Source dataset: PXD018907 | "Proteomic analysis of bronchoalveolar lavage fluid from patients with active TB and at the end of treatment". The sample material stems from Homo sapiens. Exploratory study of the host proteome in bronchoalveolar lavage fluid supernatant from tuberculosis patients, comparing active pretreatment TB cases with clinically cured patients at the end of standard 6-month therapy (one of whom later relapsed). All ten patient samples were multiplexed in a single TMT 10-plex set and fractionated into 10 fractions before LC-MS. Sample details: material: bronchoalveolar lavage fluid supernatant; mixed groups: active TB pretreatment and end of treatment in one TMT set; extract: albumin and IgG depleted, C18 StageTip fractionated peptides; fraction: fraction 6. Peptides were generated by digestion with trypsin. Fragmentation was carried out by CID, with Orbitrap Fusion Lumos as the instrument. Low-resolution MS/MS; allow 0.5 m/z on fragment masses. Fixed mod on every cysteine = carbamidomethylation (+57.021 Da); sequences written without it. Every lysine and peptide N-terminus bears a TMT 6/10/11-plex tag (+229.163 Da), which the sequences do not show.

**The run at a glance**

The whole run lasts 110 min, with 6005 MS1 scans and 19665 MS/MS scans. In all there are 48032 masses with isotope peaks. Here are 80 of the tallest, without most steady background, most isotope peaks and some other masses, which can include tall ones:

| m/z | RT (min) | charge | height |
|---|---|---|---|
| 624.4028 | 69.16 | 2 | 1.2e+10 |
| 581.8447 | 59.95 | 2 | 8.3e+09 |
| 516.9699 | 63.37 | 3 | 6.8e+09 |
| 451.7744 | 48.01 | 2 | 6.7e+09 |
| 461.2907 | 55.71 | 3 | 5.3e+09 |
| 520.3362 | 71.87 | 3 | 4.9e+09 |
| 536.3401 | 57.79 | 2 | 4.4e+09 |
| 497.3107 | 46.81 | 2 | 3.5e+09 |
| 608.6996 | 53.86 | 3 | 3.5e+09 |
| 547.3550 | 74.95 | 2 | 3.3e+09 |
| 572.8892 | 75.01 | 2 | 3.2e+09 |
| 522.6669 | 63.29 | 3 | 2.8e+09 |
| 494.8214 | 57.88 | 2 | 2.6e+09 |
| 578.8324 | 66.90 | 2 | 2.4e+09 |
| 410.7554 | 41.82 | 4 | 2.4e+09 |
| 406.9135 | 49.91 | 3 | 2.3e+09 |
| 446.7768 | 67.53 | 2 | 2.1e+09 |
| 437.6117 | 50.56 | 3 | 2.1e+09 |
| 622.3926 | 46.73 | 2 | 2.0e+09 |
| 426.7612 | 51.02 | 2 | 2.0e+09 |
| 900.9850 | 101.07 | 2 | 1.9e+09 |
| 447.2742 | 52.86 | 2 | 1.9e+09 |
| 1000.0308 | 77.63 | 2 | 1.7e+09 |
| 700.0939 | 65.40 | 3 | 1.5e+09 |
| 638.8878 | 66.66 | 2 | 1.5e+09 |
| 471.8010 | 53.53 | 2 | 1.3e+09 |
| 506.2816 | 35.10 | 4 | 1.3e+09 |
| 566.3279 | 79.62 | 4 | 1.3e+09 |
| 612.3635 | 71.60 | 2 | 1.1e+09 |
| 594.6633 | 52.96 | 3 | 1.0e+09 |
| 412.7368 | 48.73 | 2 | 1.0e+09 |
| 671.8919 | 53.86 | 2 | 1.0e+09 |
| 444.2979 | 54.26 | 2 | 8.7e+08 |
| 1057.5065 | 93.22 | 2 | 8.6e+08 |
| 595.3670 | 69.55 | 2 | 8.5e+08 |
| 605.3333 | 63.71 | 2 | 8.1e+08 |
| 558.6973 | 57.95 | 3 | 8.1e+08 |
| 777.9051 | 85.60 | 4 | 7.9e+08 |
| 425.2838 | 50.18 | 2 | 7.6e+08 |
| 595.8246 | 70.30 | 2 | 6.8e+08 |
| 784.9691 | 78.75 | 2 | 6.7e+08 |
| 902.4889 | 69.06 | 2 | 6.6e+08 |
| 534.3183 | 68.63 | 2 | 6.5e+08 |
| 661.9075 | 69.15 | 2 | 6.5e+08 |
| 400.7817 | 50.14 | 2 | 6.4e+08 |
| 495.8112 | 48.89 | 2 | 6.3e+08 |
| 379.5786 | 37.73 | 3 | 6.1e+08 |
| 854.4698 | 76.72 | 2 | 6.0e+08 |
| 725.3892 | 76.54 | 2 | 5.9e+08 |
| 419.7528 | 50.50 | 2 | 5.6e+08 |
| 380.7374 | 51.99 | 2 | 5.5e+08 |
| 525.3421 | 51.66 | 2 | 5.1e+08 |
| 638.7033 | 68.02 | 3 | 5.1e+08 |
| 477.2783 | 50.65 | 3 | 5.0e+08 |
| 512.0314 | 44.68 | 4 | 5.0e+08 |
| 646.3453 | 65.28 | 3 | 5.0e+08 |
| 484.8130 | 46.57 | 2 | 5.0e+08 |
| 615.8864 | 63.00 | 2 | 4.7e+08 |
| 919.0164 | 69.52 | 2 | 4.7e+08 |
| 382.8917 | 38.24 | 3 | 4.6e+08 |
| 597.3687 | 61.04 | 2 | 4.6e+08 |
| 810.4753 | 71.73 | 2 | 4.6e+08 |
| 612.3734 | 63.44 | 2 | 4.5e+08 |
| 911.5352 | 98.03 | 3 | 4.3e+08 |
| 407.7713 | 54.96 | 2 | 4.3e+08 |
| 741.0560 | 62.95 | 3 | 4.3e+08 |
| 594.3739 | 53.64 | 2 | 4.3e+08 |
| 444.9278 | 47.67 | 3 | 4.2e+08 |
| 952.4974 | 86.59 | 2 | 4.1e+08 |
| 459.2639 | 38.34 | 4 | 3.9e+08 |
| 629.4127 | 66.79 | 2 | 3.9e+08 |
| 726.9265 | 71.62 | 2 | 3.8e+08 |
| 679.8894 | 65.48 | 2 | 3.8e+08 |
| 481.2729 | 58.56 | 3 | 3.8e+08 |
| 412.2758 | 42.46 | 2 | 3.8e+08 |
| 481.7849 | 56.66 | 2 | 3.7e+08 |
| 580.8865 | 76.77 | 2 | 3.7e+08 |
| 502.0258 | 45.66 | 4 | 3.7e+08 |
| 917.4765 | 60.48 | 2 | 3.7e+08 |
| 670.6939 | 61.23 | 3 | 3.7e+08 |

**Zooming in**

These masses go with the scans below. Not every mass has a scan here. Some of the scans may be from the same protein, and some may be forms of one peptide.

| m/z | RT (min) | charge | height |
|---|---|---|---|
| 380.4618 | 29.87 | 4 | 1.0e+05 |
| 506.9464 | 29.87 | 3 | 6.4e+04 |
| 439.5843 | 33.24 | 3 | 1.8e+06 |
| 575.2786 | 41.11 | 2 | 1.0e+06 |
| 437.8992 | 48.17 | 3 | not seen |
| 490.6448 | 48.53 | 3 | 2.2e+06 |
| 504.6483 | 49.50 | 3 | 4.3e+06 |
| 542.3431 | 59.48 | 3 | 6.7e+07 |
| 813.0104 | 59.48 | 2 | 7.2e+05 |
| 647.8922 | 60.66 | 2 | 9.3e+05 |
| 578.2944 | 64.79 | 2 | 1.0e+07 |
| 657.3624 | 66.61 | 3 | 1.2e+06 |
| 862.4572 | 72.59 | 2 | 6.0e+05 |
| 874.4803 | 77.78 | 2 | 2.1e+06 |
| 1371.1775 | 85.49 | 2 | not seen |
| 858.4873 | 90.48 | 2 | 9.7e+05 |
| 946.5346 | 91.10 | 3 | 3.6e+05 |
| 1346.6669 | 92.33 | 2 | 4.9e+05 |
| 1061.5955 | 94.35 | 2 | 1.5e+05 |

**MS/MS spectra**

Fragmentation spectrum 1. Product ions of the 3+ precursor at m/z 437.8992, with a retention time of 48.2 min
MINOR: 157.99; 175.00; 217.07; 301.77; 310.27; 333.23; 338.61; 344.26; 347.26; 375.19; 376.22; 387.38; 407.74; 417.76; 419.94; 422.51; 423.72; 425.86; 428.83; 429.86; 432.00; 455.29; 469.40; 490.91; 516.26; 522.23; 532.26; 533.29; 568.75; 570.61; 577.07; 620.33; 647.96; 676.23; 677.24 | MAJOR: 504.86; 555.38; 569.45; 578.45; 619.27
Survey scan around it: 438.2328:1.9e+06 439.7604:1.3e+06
Call: RFCPFAER
Est. probability: 99%
From: Glutathione S-transferase omega-1 (GSTO1, P78417)
Peaks accounted for: 175.00 is y1 | 310.27 is y5(2+) | 347.26 is b3(2+) | 375.19 is y3 | 376.22 is y3 13C | 432.00 is precursor-18(3+) | 469.40 is b5(2+) | 504.86 is b6(2+) | 516.26 is b2-17 | 522.23 is y4 | 533.29 is b2 | 569.45 is b7(2+) | 619.27 is y5 | 620.33 is y5 13C | 676.23 is b3-17 | 677.24 is b3-17 13C

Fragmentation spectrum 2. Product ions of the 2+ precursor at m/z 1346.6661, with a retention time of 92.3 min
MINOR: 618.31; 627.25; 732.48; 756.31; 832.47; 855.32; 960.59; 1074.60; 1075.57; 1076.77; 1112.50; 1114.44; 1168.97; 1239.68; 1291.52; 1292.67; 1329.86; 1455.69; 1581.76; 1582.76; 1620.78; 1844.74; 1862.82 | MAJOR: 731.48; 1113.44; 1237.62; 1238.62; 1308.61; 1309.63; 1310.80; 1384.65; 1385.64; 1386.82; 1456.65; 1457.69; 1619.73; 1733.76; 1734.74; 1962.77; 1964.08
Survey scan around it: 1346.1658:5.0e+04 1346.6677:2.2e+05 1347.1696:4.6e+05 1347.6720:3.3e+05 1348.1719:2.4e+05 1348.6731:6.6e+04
Call: QPYITQNYFPVGTVVEYECR
Est. probability: 99%
From: Complement decay-accelerating factor (CD55, P08174)
Peaks accounted for: 618.31 is b3 | 627.25 is y4 | 731.48 is b4 | 732.48 is b4 13C | 756.31 is y5 | 832.47 is b5 | 855.32 is y6 | 960.59 is b6 | 1074.60 is b7 | 1112.50 is y9 | 1237.62 is b8 | 1291.52 is y11-17 | 1292.67 is y11-17 13C | 1308.61 is y11 | 1384.65 is b9 | 1455.69 is y12 | 1619.73 is b12-18

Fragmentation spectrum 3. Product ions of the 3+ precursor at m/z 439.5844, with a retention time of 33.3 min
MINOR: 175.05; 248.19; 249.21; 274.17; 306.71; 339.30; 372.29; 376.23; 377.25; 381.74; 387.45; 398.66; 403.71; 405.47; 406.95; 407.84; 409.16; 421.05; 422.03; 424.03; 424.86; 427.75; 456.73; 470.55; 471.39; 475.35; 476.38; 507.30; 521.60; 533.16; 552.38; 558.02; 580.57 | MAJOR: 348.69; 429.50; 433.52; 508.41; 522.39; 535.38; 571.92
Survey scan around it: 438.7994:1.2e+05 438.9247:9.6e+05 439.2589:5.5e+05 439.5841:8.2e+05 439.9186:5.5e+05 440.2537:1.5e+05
Call: unknown

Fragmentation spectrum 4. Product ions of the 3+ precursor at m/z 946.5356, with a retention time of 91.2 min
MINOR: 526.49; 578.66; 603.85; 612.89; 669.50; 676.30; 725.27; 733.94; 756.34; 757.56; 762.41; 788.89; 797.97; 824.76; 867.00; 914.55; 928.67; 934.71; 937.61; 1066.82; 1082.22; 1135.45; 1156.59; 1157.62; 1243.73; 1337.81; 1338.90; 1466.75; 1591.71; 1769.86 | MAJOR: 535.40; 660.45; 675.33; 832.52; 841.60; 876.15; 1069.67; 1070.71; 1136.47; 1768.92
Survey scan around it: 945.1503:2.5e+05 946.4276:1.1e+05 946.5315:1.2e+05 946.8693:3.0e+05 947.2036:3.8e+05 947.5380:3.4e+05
Call: TPSPLVLEGTIEQSSPPLSPTTK
Est. probability: 99%
From: Lymphocyte-specific protein 1 (LSP1, P33241)
Peaks accounted for: 535.40 is y8(2+) | 612.89 is b10(2+) | 660.45 is b11-18(2+) | 669.50 is b11(2+) | 675.33 is y4 | 676.30 is y4 13C | 733.94 is b12(2+) | 762.41 is y5 | 788.89 is b13-18(2+) | 797.97 is b13(2+) | 832.52 is b14-18(2+) | 841.60 is b14(2+) | 876.15 is b15-18(2+) | 937.61 is b7 | 1066.82 is b8 | 1069.67 is y8 | 1070.71 is y8 13C | 1082.22 is b19(2+) | 1156.59 is y9 | 1157.62 is y9 13C | 1243.73 is y10 | 1337.81 is b11 | 1338.90 is b11 13C | 1466.75 is b12 | 1768.92 is b15 | 1769.86 is b15 13C

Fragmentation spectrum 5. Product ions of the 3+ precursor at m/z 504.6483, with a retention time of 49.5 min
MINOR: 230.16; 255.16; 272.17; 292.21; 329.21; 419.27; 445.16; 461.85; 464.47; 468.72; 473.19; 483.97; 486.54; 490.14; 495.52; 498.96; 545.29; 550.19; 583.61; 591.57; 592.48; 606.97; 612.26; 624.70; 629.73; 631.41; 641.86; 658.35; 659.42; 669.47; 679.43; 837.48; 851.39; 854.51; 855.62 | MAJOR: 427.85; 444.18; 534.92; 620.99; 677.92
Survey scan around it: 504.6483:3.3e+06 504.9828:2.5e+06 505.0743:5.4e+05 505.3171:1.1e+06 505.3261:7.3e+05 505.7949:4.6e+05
Call: VDTLPQKPR
Est. probability: 99%
From: Uteroglobin (SCGB1A1, P11684)
Peaks accounted for: 255.16 is y2-17 | 272.17 is y2 | 329.21 is b1 | 427.85 is y5(2+) | 444.18 is b2 | 445.16 is b2 13C | 534.92 is y7(2+) | 545.29 is b3 | 592.48 is y8(2+) | 620.99 is b7(2+) | 658.35 is b4 | 659.42 is b4 13C | 669.47 is b8(2+) | 837.48 is y5-17 | 854.51 is y5 | 855.62 is y5 13C

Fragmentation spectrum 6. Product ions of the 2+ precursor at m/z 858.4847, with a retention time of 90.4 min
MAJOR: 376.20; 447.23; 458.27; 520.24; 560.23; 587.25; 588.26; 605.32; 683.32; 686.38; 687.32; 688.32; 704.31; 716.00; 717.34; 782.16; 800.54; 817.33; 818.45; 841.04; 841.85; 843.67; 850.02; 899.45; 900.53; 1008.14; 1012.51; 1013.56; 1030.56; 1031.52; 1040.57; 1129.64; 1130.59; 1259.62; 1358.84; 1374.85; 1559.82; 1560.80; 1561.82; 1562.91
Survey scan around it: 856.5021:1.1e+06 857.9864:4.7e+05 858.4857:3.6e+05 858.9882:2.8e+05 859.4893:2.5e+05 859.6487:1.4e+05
Call: IDFVISEYGSK
Est. probability: 99%
From: Tetraspanin-19 (TSPAN19, P0C672)
Peaks accounted for: 376.20 is y1 | 458.27 is b2 | 520.24 is y3 | 587.25 is b3-18 | 605.32 is b3 | 683.32 is y4 | 686.38 is b4-18 | 704.31 is b4 | 817.33 is b5 | 899.45 is y6 | 1012.51 is y7

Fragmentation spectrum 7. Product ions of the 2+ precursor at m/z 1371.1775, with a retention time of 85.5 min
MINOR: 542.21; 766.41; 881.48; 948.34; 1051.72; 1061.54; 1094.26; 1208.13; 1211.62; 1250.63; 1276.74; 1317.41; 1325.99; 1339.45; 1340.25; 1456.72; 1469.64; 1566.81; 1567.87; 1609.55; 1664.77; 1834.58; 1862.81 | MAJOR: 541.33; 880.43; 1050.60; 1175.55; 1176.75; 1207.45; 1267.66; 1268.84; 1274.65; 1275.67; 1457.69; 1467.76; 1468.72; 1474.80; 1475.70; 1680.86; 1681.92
Call: VPDSCCINVTVGCGINFNEK
Est. probability: 99%
From: CD63 antigen (CD63, P08962)
Peaks accounted for: 541.33 is b3 | 542.21 is b3 13C | 766.41 is y4 | 880.43 is y5 | 881.48 is y5 13C | 948.34 is b6 | 1050.60 is y7 | 1051.72 is y7 13C | 1061.54 is b7 | 1175.55 is b8 | 1207.45 is y19(2+) | 1250.63 is y9-17 | 1267.66 is y9 | 1268.84 is y9 13C | 1274.65 is b9 | 1275.67 is b9 13C | 1456.72 is b11-18 | 1457.69 is b11-17 | 1467.76 is y11 | 1468.72 is y11 13C | 1474.80 is b11 | 1475.70 is b11 13C | 1566.81 is y12 | 1567.87 is y12 13C | 1680.86 is y13 | 1681.92 is y13 13C

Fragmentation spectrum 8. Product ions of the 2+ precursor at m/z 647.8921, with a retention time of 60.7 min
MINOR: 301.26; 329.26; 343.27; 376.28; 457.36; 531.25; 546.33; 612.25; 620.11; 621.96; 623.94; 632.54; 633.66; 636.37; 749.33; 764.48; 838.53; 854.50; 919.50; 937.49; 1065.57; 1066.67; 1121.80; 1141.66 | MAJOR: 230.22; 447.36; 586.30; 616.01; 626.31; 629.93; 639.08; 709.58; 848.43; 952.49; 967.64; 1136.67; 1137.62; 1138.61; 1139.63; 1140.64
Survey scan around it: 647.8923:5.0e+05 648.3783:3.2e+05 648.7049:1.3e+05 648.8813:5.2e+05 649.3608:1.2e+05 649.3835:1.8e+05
Call: LNEYVAK
Est. probability: 99%
From: Leukocyte surface antigen CD53 (CD53, P19397)
Peaks accounted for: 343.27 is b1 | 376.28 is y1 | 447.36 is y2 | 457.36 is b2 | 546.33 is y3 | 586.30 is b3 | 639.08 is precursor-18(2+) | 709.58 is y4 | 749.33 is b4 | 838.53 is y5 | 848.43 is b5 | 919.50 is b6 | 952.49 is y6

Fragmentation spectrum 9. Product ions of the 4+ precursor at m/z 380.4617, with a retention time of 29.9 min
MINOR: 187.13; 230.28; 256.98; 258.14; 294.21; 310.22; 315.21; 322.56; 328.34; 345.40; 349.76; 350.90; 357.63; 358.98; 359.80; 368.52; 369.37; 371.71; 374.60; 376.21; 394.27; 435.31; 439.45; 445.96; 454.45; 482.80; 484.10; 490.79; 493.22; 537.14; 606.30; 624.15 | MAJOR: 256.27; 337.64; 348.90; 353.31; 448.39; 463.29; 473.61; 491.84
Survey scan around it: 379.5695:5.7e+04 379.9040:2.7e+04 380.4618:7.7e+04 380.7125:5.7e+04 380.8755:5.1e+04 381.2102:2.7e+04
Call: FCSEHRPK
Est. probability: 99%
From: High mobility group protein B2 (HMGB2, P26583)
Peaks accounted for: 256.27 is y4(3+) | 315.21 is y3(2+) | 376.21 is y1 | 448.39 is y5(2+) | 482.80 is y6-18(2+) | 491.84 is y6(2+) | 537.14 is b2 | 624.15 is b3

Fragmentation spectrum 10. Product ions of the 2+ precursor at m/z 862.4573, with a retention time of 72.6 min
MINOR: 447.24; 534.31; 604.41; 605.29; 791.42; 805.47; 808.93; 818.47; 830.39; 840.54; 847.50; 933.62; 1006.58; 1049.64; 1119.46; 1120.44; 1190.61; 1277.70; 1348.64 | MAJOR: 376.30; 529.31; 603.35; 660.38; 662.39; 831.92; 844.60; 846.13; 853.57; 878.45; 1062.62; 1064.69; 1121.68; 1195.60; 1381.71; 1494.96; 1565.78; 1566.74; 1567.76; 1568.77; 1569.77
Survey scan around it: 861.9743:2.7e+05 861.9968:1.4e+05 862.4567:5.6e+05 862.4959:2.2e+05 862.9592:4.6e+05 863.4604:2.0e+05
Call: LGEMWSEQSAK
Est. probability: 99%
From: High mobility group protein B2 (HMGB2, P26583)
Peaks accounted for: 376.30 is y1 | 447.24 is y2 | 529.31 is b3 | 534.31 is y3 | 660.38 is b4 | 662.39 is y4 | 791.42 is y5 | 818.47 is a5 | 853.57 is precursor-18(2+) | 878.45 is y6 | 933.62 is b6 | 1062.62 is b7 | 1064.69 is y7 | 1190.61 is b8 | 1195.60 is y8 | 1277.70 is b9 | 1348.64 is b10 | 1381.71 is y10

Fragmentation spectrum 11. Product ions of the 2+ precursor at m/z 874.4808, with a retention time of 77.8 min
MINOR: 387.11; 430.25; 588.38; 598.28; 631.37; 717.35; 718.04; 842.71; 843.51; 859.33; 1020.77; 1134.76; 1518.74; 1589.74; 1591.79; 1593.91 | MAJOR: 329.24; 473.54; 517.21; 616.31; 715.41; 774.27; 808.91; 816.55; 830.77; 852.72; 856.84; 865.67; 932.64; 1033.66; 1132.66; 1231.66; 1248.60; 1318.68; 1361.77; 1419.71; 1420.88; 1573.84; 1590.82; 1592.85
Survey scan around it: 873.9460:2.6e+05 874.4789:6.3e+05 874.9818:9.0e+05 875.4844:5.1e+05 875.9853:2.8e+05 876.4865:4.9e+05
Call: VTSVVTGFNNLPDR
Est. probability: 99%
From: N-acetyllactosaminide beta-1,3-N-acetylglucosaminyltransferase 2 (B3GNT2, Q9NY97)
Peaks accounted for: 329.24 is b1 | 387.11 is y3 | 430.25 is b2 | 517.21 is y9(2+) or b3 | 588.38 is a4 | 598.28 is b4-18 | 616.31 is b4 or y11(2+) | 715.41 is b5 | 816.55 is b6 | 865.67 is precursor-18(2+) | 932.64 is y8 | 1020.77 is b8 | 1033.66 is y9 | 1132.66 is y10 | 1134.76 is b9 | 1231.66 is y11 | 1248.60 is b10 | 1318.68 is y12 | 1361.77 is b11 | 1419.71 is y13 | 1420.88 is y13 13C | 1573.84 is b13

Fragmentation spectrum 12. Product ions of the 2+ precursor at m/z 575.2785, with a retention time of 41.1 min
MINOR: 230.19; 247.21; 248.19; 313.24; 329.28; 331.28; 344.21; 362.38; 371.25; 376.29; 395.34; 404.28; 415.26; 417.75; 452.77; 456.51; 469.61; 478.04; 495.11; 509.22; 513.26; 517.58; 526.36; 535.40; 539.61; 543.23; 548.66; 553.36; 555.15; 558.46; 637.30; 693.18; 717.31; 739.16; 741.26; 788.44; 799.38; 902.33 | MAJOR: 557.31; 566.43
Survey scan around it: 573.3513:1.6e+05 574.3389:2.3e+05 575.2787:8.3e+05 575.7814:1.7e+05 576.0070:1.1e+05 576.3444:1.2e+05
Call: no confident match

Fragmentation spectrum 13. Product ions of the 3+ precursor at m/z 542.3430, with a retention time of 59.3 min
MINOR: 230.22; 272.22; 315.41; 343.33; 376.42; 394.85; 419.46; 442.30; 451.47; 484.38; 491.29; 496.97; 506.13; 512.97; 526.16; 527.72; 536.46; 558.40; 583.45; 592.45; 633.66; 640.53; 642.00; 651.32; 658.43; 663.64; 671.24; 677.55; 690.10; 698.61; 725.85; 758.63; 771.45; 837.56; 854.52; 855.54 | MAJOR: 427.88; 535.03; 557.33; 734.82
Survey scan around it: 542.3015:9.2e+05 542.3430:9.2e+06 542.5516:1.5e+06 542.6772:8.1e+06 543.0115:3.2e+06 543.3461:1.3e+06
Against scan 5, the neutral mass is about 113.08 Da heavier. The peaks in common include scan 5's y2, y5, y5(2+), y7(2+) and y8(2+). Shifted by that mass, divided by the ion's charge: that scan's b1 to 442.30 (b2 here), b2 to 557.33 (b3 here), b3 to 658.43 (b4 here), b4 to 771.45 (b5 here), b7(2+) to 677.55 (b8(2+) here).
Call: LVDTLPQKPR
Est. probability: 99%
From: Uteroglobin (SCGB1A1, P11684)
Peaks accounted for: 272.22 is y2 | 343.33 is b1 | 427.88 is y5(2+) | 442.30 is b2 | 484.38 is y6(2+) | 535.03 is y7(2+) | 557.33 is b3 | 558.40 is b3 13C | 583.45 is y8-18(2+) | 592.45 is y8(2+) | 642.00 is y9(2+) | 658.43 is b4 | 677.55 is b8(2+) | 725.85 is b9(2+) | 771.45 is b5 | 854.52 is y5 | 855.54 is y5 13C

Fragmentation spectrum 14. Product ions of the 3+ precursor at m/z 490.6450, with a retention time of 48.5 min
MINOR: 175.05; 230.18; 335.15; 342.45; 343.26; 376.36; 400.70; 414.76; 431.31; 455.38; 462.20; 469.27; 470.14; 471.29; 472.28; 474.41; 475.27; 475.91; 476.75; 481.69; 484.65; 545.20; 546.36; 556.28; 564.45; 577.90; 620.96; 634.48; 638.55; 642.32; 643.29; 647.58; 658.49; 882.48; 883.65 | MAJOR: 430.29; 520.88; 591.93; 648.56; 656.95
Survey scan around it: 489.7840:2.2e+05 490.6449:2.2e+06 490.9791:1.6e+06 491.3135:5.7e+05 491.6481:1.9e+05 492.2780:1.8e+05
Call: LQKPN(deam)AAIR
Est. probability: 99%
From: Hsc70-interacting protein (ST13, P50502) (or a close relative)
Peaks accounted for: 175.05 is y1 | 343.26 is b1 | 414.76 is b3(2+) | 430.29 is y4 | 431.31 is y4 13C | 471.29 is b2 | 484.65 is precursor-18(3+) | 520.88 is b5(2+) | 556.28 is b6(2+) | 564.45 is y8(2+) | 591.93 is b7(2+) | 642.32 is y6 | 643.29 is y6 13C | 648.56 is b8(2+)

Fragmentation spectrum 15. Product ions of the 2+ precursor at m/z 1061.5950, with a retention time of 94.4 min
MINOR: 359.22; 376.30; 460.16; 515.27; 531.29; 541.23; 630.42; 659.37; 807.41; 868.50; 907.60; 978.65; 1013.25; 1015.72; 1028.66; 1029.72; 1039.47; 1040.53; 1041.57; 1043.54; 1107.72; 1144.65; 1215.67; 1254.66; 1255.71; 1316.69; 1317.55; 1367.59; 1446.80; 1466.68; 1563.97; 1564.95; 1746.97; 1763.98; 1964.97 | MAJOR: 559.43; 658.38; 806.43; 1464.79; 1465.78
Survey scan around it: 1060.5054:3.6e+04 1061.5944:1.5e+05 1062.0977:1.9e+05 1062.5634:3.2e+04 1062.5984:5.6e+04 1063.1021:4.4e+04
Call: ETVVPIFEATPGFEK
Est. probability: 99%
From: Glutamate-rich protein 3 (ERICH3, Q5RHP9)
Peaks accounted for: 376.30 is y1 | 460.16 is b2 | 531.29 is a3 | 541.23 is b3-18 | 559.43 is b3 | 630.42 is a4 | 658.38 is b4 | 659.37 is b4 13C | 806.43 is y5 | 807.41 is y5 13C | 868.50 is b6 | 907.60 is y6 | 978.65 is y7 | 1015.72 is b7 | 1107.72 is y8 | 1144.65 is b8 | 1215.67 is b9 | 1254.66 is y9 | 1255.71 is y9 13C | 1316.69 is b10 | 1317.55 is b10 13C | 1367.59 is y10 | 1446.80 is y11-18 | 1464.79 is y11 | 1465.78 is y11 13C | 1563.97 is y12 | 1564.95 is y12 13C | 1763.98 is y14

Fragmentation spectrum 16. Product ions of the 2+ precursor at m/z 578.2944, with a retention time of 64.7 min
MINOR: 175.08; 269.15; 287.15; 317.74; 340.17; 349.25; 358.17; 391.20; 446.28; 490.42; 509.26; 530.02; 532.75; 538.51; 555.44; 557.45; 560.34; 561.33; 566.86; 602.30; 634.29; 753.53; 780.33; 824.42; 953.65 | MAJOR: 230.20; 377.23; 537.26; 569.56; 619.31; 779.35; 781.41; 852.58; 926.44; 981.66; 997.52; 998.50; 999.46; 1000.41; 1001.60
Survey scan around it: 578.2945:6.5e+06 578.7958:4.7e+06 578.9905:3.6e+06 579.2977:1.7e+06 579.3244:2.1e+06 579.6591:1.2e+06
Relative to scan 1, the neutral mass is about 156.10 Da lighter. Shared peaks include scan 1's y1 and y5. Moved by the same mass: that scan's b2 to 377.23 (b1 here).
Call: FCPFAER
Est. probability: 99%
From: Glutathione S-transferase omega-1 (GSTO1, P78417)
Peaks accounted for: 175.08 is y1 | 287.15 is y2-17 | 349.25 is a1 | 358.17 is y3-17 | 377.23 is b1 | 509.26 is a2 | 537.26 is b2 | 569.56 is precursor-18(2+) | 602.30 is y5-17 | 619.31 is y5 | 634.29 is b3 | 779.35 is y6 | 780.33 is y6 13C | 781.41 is b4 | 824.42 is a5

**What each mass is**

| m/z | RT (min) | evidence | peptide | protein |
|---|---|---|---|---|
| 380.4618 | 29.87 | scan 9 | FCSEHRPK | HMGB2 |
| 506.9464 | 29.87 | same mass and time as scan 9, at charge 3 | FCSEHRPK | HMGB2 |
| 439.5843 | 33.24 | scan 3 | unknown | - |
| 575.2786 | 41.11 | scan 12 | unknown | - |
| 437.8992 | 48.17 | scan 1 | RFCPFAER | GSTO1 |
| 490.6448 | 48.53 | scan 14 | LQKPN(deam)AAIR | ST13 (or a close relative) |
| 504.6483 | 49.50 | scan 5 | VDTLPQKPR | SCGB1A1 |
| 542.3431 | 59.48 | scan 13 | LVDTLPQKPR | SCGB1A1 |
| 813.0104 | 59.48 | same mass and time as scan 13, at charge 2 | LVDTLPQKPR | SCGB1A1 |
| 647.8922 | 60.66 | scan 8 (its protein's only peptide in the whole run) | LNEYVAK | CD53 (rests on one peptide) |
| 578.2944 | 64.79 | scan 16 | FCPFAER | GSTO1 |
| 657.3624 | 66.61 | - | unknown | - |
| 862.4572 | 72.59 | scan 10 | LGEMWSEQSAK | HMGB2 |
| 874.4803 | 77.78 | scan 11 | VTSVVTGFNNLPDR | B3GNT2 |
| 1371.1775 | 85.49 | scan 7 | VPDSCCINVTVGCGINFNEK | CD63 |
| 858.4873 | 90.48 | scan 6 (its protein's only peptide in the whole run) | IDFVISEYGSK | TSPAN19 (rests on one peptide) |
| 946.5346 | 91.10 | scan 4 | TPSPLVLEGTIEQSSPPLSPTTK | LSP1 |
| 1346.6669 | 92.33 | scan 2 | QPYITQNYFPVGTVVEYECR | CD55 |
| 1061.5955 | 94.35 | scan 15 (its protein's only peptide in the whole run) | ETVVPIFEATPGFEK | ERICH3 (rests on one peptide) |

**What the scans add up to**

- Scans 1 and 16: 2 peptides of Glutathione S-transferase omega-1 (GSTO1, P78417). These scans cover residues 30-37 of its 241 residues.
- Scans 5 and 13: 2 peptides of Uteroglobin (SCGB1A1, P11684). These scans cover residues 65-74 of its 91 residues.
- Scans 9 and 10: 2 peptides of High mobility group protein B2 (HMGB2, P26583). These scans cover residues 105-112 and 129-139 of its 209 residues.